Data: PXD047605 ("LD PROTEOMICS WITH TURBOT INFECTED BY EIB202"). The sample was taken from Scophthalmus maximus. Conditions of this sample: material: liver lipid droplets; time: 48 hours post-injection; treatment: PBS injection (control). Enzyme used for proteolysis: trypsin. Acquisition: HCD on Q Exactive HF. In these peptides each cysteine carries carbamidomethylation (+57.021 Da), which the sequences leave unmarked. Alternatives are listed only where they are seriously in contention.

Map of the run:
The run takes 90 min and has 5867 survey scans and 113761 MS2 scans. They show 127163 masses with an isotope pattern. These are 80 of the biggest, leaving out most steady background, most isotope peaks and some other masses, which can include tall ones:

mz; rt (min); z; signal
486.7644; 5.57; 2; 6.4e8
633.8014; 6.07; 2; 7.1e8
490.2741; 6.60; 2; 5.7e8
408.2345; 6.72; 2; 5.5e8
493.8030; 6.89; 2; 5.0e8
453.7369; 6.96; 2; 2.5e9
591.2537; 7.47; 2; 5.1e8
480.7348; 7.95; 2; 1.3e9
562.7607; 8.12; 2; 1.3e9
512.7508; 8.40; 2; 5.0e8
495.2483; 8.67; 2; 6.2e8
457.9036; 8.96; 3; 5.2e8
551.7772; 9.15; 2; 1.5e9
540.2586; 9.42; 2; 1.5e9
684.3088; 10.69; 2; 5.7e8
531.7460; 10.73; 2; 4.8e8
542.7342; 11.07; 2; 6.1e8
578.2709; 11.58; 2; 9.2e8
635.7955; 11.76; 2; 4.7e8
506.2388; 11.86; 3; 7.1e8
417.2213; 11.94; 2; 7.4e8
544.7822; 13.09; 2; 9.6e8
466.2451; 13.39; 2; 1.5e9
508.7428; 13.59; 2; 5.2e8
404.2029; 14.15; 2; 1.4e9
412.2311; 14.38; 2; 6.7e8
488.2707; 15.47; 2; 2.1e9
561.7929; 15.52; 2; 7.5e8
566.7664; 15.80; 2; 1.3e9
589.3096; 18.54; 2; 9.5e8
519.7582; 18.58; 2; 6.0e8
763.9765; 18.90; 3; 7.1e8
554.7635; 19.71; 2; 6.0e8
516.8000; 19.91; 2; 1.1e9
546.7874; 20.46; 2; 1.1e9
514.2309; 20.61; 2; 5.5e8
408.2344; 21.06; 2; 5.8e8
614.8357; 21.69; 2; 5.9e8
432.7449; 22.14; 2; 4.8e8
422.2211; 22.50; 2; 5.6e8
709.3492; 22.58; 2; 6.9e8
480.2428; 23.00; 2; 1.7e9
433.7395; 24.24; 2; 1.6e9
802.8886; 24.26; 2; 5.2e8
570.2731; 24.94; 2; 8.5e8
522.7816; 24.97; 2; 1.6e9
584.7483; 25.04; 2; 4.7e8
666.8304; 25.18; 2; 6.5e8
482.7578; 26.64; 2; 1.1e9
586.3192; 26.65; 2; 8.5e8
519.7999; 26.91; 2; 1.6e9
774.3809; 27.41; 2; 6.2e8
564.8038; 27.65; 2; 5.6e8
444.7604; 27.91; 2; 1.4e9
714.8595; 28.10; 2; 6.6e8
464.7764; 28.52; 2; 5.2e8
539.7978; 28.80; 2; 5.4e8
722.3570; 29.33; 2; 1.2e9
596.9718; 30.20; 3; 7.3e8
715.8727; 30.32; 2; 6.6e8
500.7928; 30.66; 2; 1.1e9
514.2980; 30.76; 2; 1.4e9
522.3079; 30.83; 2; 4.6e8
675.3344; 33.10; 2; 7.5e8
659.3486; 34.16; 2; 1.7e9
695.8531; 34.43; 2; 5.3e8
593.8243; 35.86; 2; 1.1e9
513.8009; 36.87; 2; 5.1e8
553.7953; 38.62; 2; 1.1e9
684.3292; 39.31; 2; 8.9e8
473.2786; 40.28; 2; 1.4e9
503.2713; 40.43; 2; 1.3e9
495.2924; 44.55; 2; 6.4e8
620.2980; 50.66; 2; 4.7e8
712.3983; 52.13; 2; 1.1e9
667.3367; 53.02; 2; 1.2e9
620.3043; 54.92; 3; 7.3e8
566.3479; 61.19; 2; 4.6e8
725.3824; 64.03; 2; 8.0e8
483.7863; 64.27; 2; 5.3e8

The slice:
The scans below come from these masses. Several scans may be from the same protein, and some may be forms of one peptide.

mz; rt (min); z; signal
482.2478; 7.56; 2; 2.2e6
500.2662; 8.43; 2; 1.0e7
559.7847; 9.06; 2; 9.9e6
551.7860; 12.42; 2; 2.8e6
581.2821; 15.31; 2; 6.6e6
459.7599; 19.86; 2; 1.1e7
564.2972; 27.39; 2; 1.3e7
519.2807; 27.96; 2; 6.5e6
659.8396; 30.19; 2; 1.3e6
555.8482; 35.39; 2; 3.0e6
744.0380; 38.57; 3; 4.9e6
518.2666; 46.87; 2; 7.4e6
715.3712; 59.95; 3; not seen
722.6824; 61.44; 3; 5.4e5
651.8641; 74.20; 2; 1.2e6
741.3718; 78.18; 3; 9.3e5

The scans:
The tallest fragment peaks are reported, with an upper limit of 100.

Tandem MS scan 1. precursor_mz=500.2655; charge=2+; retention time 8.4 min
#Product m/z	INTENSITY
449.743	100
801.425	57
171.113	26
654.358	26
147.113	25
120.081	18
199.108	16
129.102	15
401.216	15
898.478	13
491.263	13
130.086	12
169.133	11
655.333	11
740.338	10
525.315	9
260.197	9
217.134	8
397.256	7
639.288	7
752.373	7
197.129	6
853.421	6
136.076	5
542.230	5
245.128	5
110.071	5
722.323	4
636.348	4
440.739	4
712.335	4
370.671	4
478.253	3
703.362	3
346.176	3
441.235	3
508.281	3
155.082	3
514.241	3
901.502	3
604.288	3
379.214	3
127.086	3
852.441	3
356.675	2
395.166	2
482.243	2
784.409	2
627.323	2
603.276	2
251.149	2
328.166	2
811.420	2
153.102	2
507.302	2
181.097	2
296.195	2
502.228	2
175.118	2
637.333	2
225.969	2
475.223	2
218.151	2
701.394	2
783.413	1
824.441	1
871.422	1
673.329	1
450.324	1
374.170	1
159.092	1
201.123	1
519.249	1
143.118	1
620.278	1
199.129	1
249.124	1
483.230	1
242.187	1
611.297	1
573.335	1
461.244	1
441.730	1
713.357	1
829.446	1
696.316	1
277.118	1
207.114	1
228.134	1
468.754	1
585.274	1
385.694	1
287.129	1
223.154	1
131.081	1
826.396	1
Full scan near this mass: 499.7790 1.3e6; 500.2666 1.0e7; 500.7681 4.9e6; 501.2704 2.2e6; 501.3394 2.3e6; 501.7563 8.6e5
Ions assigned:
Imm-H 110.07
Imm-F 120.08
y1-H2O 129.10
y1-NH3 130.09
y1 147.11
a2 171.11
b2-H2O 181.10
b2 199.11
internal PF-CO 217.13
internal HI-CO 223.15
y2-H2O 242.19
internal PF 245.13
internal FE-CO 249.12
internal HI 251.15
y2 260.20
internal FE 277.12
b3-H2O 328.17
b3 346.18
b6++ 370.67
internal PFE 374.17
internal EQH 395.17
y3 397.26
y6++ 401.22
y7-H2O++ 440.74
y7++ 449.74
b4 475.22
precursor-H2O++ 491.26
internal PFEQ 502.23
y4-H2O 507.30
y4 525.32
b5 603.28
y5-H2O 636.35
y5-NH3 637.33
internal PFEQH 639.29
y5 654.36
b6-H2O 722.32
b6 740.34
internal PFEQHI 752.37
y6-H2O 783.41
y6 801.43
b7 853.42
y7 898.48
Potential peptides:
1) TPFEQHIK - 0.99

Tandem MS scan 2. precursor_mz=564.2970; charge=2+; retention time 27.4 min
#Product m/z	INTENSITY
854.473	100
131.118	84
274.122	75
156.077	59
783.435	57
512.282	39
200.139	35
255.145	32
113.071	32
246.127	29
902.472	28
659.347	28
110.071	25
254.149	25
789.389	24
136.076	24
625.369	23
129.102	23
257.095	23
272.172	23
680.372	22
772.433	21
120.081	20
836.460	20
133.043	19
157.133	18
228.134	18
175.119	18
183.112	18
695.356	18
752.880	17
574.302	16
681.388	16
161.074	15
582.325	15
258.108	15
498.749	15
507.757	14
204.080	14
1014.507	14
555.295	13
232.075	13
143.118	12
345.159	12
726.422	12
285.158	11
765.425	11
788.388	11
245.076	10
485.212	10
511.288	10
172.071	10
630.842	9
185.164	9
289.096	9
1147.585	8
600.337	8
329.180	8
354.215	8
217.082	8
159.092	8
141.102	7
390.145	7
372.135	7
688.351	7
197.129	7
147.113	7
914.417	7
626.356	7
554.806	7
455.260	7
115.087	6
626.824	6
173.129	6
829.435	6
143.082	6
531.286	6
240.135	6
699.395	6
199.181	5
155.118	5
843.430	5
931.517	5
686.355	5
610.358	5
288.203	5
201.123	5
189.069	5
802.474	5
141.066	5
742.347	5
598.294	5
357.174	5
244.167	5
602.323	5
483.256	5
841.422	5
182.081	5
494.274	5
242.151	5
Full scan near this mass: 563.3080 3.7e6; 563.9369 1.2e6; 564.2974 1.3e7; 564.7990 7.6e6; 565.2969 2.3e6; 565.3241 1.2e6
Ions assigned: -
Potential peptides: unidentified
A peptide near this m/z would explain some peaks: AADVIGADALGR [z=2] - b2 143.08, y1 175.12, b3 258.11, b4 357.17, y5 531.29, y6 602.32, y7 659.35, y8 772.43

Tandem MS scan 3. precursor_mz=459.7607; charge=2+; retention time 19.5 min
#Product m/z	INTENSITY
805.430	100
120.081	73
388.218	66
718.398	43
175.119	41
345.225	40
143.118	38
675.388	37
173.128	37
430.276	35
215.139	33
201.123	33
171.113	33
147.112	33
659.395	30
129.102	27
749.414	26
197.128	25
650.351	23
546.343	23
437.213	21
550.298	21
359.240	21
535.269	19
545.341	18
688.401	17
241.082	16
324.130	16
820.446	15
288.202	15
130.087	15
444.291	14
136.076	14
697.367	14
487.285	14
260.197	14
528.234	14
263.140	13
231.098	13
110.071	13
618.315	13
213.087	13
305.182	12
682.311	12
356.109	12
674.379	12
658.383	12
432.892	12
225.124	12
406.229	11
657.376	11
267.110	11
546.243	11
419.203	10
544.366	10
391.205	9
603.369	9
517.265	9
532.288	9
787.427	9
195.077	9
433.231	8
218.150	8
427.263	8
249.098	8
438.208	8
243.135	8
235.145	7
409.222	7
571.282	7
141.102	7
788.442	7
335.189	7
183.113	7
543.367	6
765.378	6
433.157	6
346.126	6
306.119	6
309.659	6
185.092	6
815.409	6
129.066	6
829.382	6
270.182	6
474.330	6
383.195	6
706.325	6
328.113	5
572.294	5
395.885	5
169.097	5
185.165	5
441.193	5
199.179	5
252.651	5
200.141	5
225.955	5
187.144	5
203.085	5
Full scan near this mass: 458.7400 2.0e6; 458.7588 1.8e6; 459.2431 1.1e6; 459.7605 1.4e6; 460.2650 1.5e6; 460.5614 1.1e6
Ions assigned:
y1-H2O 129.10
y1-NH3 130.09
y1 147.11
a2 173.13
b2-H2O 183.11
b2 201.12
y2 260.20
internal DET-H2O 328.11
internal DET 346.13
internal SDET 433.16
y4 474.33
b5-H2O 528.23
b5 546.24
y5 603.37
y6 718.40
y7-H2O 787.43
y7 805.43
Potential peptides:
1) LSDETLIK - 0.99
Probable co-eluting peptide: EHGLIFM[Oxidation]ETSAK [z=3] - y2 218.15, b2 267.11, y3 305.18, b3 324.13, y4 406.23, b4 437.21, y5 535.27, b5 550.30, y6 682.31, b6 697.37

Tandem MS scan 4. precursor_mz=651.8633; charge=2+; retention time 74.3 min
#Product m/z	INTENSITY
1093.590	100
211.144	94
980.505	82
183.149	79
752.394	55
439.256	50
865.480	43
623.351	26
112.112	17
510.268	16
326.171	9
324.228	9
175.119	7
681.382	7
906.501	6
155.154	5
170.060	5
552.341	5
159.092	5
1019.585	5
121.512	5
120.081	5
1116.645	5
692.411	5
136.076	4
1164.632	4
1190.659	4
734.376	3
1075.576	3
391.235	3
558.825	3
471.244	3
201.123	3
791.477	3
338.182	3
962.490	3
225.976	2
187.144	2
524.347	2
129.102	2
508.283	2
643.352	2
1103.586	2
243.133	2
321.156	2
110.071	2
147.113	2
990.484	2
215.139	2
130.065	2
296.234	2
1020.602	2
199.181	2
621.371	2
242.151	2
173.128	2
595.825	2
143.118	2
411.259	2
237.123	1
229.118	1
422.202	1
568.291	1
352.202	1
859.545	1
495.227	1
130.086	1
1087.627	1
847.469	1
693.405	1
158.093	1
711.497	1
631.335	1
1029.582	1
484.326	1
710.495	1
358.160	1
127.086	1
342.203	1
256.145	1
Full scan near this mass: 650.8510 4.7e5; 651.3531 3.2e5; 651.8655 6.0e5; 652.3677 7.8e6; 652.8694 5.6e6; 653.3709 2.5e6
Ions assigned:
Imm-Y 136.08
y1-NH3 158.09
Imm-W 159.09
y1 175.12
a2 256.15
y4 508.28
y10++ 558.83
y5 621.37
precursor-NH3++ 643.35
y6 692.41
y7 791.48
y8 906.50
y9 1019.59
y10 1116.65
Potential peptides:
1) WPLDVALAYVR - 0.85
2) something unlisted - 0.15

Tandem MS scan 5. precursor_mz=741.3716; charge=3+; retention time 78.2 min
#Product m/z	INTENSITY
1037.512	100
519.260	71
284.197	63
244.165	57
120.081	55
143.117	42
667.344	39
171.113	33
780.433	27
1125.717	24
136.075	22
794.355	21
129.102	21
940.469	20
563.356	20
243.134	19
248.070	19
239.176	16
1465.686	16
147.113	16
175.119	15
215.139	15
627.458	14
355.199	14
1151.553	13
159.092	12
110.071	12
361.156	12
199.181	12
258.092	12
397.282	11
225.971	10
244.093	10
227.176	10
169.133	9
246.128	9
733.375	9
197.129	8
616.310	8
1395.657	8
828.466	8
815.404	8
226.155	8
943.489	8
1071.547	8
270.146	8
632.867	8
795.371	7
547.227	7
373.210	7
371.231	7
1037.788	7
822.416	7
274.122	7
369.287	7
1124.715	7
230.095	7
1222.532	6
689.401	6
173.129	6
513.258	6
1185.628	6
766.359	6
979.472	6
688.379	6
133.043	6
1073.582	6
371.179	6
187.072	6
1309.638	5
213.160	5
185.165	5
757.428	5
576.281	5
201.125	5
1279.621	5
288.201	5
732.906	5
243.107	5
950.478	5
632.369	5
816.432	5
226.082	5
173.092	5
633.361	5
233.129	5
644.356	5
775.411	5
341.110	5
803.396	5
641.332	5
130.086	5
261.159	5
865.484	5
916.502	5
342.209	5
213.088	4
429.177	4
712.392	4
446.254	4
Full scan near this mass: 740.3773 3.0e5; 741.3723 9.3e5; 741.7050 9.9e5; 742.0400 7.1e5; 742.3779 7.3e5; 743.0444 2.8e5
Ions assigned:
Imm-F 120.08
y1-H2O 129.10
y1-NH3 130.09
Imm-C(cam) 133.04
a2 143.12
y1 147.11
b2 171.11
internal LS-CO 173.13
internal AD 187.07
internal LL-CO 199.18
internal LS 201.13
y2-H2O 226.16
internal LL 227.18
internal PC-CO 230.10
internal QN 243.11
internal DQ 244.09
y2 244.17
internal CI-CO 246.13
internal SC 248.07
internal PC 258.09
internal IF 261.16
internal CI 274.12
b3 284.20
y3-H2O 355.20
internal LSC 361.16
a4 369.29
y3 373.21
b4 397.28
y8++ 519.26
y9++ 576.28
b6 644.36
y5 667.34
b7 757.43
y6 780.43
internal PCIFFE 794.36
b8 828.47
y7 940.47
b9 943.49
y8 1037.51
b10 1071.55
y9 1151.55
y10 1279.62
y12 1465.69
Potential peptides:
1) GLLLSCIADQNPCIFFEPK - 0.99

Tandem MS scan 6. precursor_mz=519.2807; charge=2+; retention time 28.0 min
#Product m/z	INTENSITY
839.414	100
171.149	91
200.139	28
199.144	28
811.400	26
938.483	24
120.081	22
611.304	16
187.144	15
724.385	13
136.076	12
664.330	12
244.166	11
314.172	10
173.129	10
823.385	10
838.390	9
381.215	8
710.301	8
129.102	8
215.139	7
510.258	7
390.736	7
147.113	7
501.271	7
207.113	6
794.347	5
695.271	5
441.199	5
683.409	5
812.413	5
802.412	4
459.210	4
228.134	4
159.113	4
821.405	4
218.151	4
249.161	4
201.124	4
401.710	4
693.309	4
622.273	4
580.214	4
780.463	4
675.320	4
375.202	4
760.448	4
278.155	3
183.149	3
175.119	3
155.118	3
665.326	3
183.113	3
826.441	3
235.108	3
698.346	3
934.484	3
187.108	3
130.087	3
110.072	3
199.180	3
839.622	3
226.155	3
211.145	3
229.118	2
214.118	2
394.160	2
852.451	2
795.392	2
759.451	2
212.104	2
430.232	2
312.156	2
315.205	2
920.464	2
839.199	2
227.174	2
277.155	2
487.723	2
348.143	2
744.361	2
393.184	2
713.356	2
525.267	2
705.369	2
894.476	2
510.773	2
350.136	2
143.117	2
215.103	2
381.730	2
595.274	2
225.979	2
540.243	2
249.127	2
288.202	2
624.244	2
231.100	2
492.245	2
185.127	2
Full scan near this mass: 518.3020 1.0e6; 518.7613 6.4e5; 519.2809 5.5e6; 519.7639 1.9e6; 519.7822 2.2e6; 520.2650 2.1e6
Ions assigned:
y1-H2O 129.10
y1-NH3 130.09
Imm-Y 136.08
y1 147.11
a2 171.15
internal VD-CO 187.11
internal LT-CO 187.14
b2 199.14
y2-H2O 200.14
y2-NH3 201.12
internal YA-CO 207.11
internal VD 215.10
internal LT 215.14
y2 218.15
internal DL 229.12
internal TE 231.10
internal YA 235.11
b3 314.17
y3 381.22
internal TEY 394.16
internal DLTE 459.21
y4-H2O 492.25
y4 510.26
y5 611.30
y6 724.39
y7-H2O 821.41
y7 839.41
y8-H2O 920.46
y8 938.48
Potential peptides:
1) VVDLTEYAK - 0.99

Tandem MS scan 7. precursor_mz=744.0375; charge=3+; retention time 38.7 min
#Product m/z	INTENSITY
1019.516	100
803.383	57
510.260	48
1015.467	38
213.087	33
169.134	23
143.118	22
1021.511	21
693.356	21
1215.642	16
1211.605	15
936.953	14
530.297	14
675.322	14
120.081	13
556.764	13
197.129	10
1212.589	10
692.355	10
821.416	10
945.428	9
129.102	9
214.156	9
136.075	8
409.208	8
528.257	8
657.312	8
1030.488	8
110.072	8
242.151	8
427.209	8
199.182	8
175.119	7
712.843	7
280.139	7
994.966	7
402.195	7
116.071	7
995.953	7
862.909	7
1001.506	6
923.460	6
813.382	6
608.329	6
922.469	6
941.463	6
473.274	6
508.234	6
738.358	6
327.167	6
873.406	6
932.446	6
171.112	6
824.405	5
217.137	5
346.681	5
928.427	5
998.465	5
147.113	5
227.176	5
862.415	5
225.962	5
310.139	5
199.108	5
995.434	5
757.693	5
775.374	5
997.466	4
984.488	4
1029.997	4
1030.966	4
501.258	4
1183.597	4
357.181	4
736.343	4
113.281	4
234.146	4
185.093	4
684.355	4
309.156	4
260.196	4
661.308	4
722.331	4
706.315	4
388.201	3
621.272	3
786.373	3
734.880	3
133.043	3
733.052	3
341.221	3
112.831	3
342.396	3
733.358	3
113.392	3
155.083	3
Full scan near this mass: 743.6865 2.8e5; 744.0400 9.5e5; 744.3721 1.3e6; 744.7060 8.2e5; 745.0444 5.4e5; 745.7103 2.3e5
Ions assigned:
Imm-H 110.07
Imm-F 120.08
y1-H2O 129.10
Imm-Y 136.08
y1 147.11
internal GP 155.08
internal PV-CO 169.13
internal PT-CO 171.11
internal PD-CO 185.09
internal PV 197.13
internal PT 199.11
internal PD 213.09
b3 280.14
internal PTQ-H2O 309.16
internal PDP 310.14
internal PTQ 327.17
b7++ 402.20
internal PDPV 409.21
b4 427.21
y4 473.27
y9-H2O++ 501.26
b9++ 508.23
y9++ 510.26
b5 528.26
y5 530.30
b10++ 556.76
y11++ 608.33
b6-H2O 657.31
b6 675.32
y6 693.36
precursor-NH3+++ 738.36
b7 803.38
y7 821.42
y8 922.47
b9-H2O 997.47
b9-H2O M+1 998.47
y9-H2O 1001.51
b9 1015.47
y9 1019.52
a11 1183.60
b11 1211.61
y11 1215.64
Potential peptides:
1) AAHFTFQPDPVPTQYGPTQK - 0.99

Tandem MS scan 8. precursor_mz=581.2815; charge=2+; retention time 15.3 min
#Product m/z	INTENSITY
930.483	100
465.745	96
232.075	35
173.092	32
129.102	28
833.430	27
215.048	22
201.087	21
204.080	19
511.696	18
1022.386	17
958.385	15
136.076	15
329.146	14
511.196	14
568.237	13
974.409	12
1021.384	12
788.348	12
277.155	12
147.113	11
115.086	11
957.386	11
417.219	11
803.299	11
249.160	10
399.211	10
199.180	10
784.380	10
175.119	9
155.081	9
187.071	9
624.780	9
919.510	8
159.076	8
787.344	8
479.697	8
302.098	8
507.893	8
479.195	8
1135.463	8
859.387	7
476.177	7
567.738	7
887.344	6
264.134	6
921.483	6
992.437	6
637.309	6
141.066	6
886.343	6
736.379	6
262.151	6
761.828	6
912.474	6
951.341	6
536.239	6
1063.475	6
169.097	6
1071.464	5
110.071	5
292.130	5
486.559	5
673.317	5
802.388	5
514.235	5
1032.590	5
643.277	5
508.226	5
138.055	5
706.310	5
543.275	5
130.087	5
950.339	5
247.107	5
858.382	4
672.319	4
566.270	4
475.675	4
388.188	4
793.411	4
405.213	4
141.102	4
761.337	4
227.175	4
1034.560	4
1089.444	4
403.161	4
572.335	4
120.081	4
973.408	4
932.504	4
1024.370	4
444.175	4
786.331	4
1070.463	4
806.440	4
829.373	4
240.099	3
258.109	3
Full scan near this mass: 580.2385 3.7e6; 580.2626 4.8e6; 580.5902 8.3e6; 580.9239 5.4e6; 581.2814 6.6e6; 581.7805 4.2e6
Ions assigned:
Imm-H 110.07
Imm-F 120.08
y1-H2O 129.10
y1-NH3 130.09
y1 147.11
a2 204.08
b2 232.08
y2-NH3 277.16
y7++ 417.22
y8++ 465.75
b9++ 508.23
internal PPSHF 566.27
internal PPSHFA 637.31
y6 736.38
y7 833.43
y8-H2O 912.47
y8 930.48
Potential peptides:
1) ACPPSHFAFK - 0.90
Probable co-eluting peptide: AEQYLIAM[Oxidation]CEDHSR [z=3] - y1 175.12, b2 201.09, y2 262.15, b3 329.15, y3 399.21, y4 514.24, y5 643.28, y7 950.34, y8 1021.38

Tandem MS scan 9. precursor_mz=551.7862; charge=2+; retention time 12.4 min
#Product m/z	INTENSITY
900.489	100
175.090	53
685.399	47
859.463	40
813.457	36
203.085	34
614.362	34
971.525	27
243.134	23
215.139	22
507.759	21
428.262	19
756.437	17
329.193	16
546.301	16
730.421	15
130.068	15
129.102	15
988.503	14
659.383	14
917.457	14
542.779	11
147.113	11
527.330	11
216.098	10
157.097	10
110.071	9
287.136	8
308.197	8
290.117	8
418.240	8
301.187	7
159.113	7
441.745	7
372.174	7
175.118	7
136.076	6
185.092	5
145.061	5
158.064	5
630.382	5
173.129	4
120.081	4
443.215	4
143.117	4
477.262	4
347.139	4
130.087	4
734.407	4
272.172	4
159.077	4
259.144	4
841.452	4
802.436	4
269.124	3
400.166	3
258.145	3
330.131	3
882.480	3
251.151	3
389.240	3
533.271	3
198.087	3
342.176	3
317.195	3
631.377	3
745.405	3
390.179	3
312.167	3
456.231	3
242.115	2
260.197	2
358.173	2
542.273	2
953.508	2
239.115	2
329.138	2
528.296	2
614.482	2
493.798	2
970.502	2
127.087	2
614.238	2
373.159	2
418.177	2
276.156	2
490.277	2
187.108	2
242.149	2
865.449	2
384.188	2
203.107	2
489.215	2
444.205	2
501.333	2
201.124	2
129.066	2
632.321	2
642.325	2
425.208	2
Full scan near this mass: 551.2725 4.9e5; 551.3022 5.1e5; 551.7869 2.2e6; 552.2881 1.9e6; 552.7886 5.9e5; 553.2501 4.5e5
Ions assigned:
internal GA 129.07
internal VG-CO 129.10
internal SG 145.06
internal VG 157.10
internal AS 159.08
internal SV-CO 159.11
a2 175.09
y1 175.12
internal SV 187.11
internal ASG-H2O 198.09
b2 203.09
internal ASG 216.10
internal ASV 258.15
y2 272.17
internal ASGA 287.14
b3 290.12
y3-NH3 312.17
y3 329.19
b4 347.14
a5 390.18
b5-H2O 400.17
b5 418.18
y4 428.26
y10-H2O++ 441.75
y11-H2O++ 477.26
b6 489.22
y5 527.33
precursor-H2O++ 542.78
y6 614.36
y7 685.40
y8 756.44
y9 813.46
y10-H2O 882.48
y10 900.49
y11-H2O 953.51
y11 971.53
Potential peptides:
1) MASGAASVVGPR - 0.99

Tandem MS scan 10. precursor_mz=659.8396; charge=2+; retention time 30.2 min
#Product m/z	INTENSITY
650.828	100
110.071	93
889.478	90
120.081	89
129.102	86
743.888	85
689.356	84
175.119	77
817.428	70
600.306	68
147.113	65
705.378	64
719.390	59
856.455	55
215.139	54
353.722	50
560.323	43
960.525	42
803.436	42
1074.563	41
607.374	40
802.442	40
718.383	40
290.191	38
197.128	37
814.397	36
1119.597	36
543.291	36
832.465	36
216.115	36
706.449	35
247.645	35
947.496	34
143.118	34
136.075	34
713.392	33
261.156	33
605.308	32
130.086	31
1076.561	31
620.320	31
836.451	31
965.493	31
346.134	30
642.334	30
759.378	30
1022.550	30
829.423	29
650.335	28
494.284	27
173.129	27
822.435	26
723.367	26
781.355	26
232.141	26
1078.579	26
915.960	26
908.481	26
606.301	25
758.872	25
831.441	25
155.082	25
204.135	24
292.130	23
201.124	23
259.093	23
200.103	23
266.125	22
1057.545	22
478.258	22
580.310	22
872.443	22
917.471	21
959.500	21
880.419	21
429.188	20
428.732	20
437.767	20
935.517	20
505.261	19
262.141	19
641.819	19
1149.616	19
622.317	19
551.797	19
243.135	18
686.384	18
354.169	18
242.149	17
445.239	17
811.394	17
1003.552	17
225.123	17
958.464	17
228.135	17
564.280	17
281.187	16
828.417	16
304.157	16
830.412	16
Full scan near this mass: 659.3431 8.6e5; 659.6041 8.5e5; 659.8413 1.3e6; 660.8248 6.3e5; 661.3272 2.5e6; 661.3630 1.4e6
Ions assigned:
Imm-F 120.08
y1-H2O 129.10
y1-NH3 130.09
y1 147.11
b2 200.10
y2 262.14
precursor-H2O++ 650.83
y6 723.37
b8 811.39
y7 836.45
b9 958.46
y8 965.49
Potential peptides:
1) QAGPELNTFVDK - 0.85
2) ELEELSLETQK - 0.05
More than one peptide fits the precursor and some of the fragments.
Probable co-eluting peptide: GTHSISLDFVNK [z=2] - y2 261.16, y5 622.32, y7 822.44, y8 935.52, y9 1022.55

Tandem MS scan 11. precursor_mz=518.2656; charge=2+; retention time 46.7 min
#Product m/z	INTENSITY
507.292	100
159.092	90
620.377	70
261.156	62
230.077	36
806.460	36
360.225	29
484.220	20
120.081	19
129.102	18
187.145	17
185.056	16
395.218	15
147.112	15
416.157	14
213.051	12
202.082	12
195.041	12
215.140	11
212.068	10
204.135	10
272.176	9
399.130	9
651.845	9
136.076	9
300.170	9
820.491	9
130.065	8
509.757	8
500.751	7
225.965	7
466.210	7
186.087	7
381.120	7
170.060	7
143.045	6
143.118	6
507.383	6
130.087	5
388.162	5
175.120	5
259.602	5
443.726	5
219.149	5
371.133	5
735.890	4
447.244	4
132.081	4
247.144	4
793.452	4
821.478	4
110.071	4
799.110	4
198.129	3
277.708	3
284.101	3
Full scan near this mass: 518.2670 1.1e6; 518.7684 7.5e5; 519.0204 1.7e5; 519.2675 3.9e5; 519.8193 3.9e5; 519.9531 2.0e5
Ions assigned:
Imm-F 120.08
y1-H2O 129.10
y1-NH3 130.09
y1 147.11
Imm-W 159.09
a2 202.08
y2 204.14
b2-H2O 212.07
b2-NH3 213.05
internal FV-CO 219.15
b2 230.08
internal FV 247.14
y3 261.16
internal WI-CO 272.18
internal WI 300.17
y4 360.23
a3 388.16
y7-NH3++ 395.22
b3-NH3 399.13
b3 416.16
y5 507.29
precursor-NH3++ 509.76
y6 620.38
y7 806.46
Potential peptides:
1) DNWIFVGGK - 0.99

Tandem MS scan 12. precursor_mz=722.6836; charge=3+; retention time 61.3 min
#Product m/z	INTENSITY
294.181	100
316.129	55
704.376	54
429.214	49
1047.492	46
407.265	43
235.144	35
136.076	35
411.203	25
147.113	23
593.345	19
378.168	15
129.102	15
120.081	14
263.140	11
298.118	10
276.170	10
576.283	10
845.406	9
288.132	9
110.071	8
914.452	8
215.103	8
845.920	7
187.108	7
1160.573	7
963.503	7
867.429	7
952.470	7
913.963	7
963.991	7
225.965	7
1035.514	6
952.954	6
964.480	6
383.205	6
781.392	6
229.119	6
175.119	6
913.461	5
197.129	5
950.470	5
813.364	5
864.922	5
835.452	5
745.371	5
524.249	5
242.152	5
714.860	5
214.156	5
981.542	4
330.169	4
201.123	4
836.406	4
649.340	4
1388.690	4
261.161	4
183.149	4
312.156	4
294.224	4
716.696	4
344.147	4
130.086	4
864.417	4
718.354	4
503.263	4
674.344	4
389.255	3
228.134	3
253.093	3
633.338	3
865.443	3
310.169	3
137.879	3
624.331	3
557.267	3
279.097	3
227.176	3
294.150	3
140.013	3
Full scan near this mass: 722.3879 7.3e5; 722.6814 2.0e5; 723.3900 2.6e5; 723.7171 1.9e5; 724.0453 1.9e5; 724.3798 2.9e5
Ions assigned:
Imm-H 110.07
y1-H2O 129.10
y1-NH3 130.09
Imm-Y 136.08
y1 147.11
a2 235.14
b2 263.14
internal TDL-H2O 312.16
internal TDL 330.17
internal DVE 344.15
b3 378.17
y8++ 524.25
y12++ 745.37
y14-H2O++ 836.41
y14++ 845.41
y16++ 952.47
y8 1047.49
y9 1160.57
y11 1388.69
Potential peptides:
1) VYDVEATDLLPHWTDTYK - 0.99

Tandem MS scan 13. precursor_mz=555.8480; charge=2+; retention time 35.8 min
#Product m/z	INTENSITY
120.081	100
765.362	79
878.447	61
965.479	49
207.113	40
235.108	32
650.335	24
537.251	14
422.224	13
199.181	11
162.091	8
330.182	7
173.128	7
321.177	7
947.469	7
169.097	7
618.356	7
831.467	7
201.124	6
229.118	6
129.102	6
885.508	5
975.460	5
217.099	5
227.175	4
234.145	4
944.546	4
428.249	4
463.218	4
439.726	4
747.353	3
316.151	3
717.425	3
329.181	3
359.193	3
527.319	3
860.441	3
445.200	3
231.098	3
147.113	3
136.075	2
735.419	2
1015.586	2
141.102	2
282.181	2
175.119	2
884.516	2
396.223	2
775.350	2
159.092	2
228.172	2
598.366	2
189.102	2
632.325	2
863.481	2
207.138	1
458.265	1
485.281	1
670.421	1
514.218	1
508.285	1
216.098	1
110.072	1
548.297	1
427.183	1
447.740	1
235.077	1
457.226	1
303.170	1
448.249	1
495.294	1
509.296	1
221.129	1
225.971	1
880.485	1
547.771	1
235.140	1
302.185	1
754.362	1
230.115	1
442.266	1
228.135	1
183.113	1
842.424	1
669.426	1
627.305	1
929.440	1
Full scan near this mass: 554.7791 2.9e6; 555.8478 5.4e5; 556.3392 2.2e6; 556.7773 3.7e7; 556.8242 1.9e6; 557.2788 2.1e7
Ions assigned: -
Potential peptides: unassigned
A peptide near this m/z would explain some peaks: FSIDLDTSSK [z=2] - y1 147.11, y2 234.15, b2 235.11, y3 321.18, y4 422.22, b4 463.22, y5 537.25, y6 650.34, y7 765.36, y8 878.45, y9 965.48

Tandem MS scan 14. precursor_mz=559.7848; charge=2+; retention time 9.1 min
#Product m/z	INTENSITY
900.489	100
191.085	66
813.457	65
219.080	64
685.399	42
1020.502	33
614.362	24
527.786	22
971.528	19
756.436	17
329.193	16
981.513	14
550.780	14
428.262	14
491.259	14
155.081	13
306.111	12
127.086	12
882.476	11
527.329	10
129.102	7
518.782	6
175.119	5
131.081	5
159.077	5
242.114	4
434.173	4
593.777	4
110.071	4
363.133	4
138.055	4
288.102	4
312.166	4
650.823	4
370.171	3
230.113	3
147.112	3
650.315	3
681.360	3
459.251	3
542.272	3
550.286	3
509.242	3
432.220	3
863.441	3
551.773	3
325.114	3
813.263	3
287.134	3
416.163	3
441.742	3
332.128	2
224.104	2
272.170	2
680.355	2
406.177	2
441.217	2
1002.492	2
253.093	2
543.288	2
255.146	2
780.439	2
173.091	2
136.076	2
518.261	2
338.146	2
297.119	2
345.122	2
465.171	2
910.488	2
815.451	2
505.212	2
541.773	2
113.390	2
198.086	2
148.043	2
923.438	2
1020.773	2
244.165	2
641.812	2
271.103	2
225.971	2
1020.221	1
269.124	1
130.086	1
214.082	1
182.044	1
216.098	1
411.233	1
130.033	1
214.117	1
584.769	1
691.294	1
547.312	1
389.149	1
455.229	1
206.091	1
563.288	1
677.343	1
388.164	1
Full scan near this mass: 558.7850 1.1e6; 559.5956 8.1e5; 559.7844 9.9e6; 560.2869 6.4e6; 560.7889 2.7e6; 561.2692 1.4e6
Relative to scan 9, this peptide measures about 16.00 Da heavier. The peaks in common include that scan's y4, y5, y6, y7, y8, y9, y10 and y11. Shifted by that mass: scan 9's b2 to 219.08, b3 to 306.11, b4 to 363.13, b5 to 434.17, b6 to 505.21.
Ions assigned:
internal AS-CO 131.08
b2-CH4SO 155.08
internal AS 159.08
y1 175.12
a2 191.09
internal ASG-H2O 198.09
internal ASG 216.10
b2 219.08
internal AAS 230.11
b3-CH4SO 242.11
y2-NH3 255.15
y2 272.17
internal ASGA 287.13
b3-H2O 288.10
b3 306.11
y3-NH3 312.17
y3 329.19
b4-H2O 345.12
b4 363.13
b5-CH4SO 370.17
a5 406.18
y4-NH3 411.23
b5-H2O 416.16
y4 428.26
b5 434.17
y10-H2O++ 441.74
b6 505.21
y5 527.33
precursor-CH4SO++ 527.79
precursor-H2O++ 550.78
y6 614.36
y7 685.40
y8 756.44
y9 813.46
y10-H2O 882.48
y10 900.49
y11 971.53
Potential peptides:
1) M[Oxidation]ASGAASVVGPR - 0.99

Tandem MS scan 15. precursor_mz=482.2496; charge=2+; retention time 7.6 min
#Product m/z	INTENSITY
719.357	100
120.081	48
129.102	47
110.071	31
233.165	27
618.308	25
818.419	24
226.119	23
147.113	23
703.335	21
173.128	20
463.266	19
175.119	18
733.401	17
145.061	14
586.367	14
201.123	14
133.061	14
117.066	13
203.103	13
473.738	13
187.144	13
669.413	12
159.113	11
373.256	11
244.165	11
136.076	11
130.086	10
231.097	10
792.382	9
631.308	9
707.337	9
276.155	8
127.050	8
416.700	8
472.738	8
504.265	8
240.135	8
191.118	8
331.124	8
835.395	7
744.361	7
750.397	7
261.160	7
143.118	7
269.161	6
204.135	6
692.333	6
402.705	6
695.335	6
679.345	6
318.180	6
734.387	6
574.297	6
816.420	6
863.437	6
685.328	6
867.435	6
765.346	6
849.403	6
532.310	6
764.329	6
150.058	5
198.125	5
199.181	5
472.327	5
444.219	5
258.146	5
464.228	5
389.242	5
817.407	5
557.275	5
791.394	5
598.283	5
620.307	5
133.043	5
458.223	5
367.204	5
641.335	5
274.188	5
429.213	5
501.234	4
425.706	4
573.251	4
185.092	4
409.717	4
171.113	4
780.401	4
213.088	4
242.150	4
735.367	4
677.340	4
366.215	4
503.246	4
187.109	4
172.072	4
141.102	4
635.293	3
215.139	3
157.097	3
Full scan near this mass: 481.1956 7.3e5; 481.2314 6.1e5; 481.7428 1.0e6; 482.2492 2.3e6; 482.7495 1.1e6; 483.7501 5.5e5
Ions assigned:
Imm-H 110.07
b2-NH3 240.14
y2 269.16
y3 366.22
b7++ 416.70
y4 463.27
precursor-NH3++ 473.74
b4 501.23
y5-H2O 574.30
b5 598.28
b6 695.34
y6 707.34
y7 835.40
Potential peptides:
1) KQDEPPHL - 0.90
Probable co-eluting peptide: GSVTNDLEK [z=2] - b2 145.06, y1 147.11, y2 276.16, y3 389.24, y4 504.27, y5 618.31, y6 719.36

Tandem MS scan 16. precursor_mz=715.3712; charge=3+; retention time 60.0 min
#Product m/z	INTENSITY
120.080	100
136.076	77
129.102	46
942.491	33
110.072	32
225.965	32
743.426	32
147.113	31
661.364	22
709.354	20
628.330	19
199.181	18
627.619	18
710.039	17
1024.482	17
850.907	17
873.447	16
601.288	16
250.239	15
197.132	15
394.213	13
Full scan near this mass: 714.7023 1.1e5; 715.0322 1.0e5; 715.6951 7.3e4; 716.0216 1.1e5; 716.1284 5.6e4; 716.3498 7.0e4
Ions assigned: -
Potential peptides: unknown

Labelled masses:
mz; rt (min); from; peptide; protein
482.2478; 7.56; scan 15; KQDEPPHL; VPS10 domain-containing protein (A0A6A4SAW8)
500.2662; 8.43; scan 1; TPFEQHIK; VPS10 domain-containing protein (A0A6A4SAW8)
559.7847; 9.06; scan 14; M[Oxidation]ASGAASVVGPR; VPS10 domain-containing protein (A0A6A4SAW8)
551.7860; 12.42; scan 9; MASGAASVVGPR; VPS10 domain-containing protein (A0A6A4SAW8)
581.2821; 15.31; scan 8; ACPPSHFAFK; VPS10 domain-containing protein (A0A6A4SAW8)
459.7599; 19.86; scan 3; LSDETLIK; protein-serine/threonine phosphatase (A0A6A4T8I9)
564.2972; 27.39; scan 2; unlabelled; -
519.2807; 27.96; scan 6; VVDLTEYAK; FUN14 domain-containing protein 2 (A0A6A4S6Y5)
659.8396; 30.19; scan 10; QAGPELNTFVDK; FUN14 domain-containing protein 2 (A0A6A4S6Y5)
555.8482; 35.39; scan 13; unlabelled; -
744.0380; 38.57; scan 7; AAHFTFQPDPVPTQYGPTQK; bckdhb
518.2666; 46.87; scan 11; DNWIFVGGK; VPS10 domain-containing protein (A0A6A4SAW8)
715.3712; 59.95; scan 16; unlabelled; -
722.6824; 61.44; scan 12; VYDVEATDLLPHWTDTYK; protein-serine/threonine phosphatase (A0A6A4T8I9)
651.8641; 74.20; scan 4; WPLDVALAYVR; protein-serine/threonine phosphatase (A0A6A4T8I9)
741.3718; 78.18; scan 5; GLLLSCIADQNPCIFFEPK; bckdhb

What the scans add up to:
- Scans 1, 8, 9, 11, 14 and 15: 5 peptides of VPS10 domain-containing protein (F2P81_018874, A0A6A4SAW8). These scans cover residues 923-944, 1040-1048, 1054-1061 and 1085-1092 of its 1092 residues.
- Scans 3, 4 and 12: 3 peptides of protein-serine/threonine phosphatase (F2P81_007616, A0A6A4T8I9). These scans cover residues 234-241, 345-362 and 399-409 of its 590 residues.
- Scans 5 and 7: 2 peptides of 2-oxoisovalerate dehydrogenase subunit beta, mitochondrial (bckdhb, A0A8D3DFA9). These scans cover residues 55-74 and 227-245 of its 396 residues.
- Scans 6 and 10: 2 peptides of FUN14 domain-containing protein 2 (F2P81_021628, A0A6A4S6Y5). These scans cover residues 76-84 and 175-186 of its 211 residues.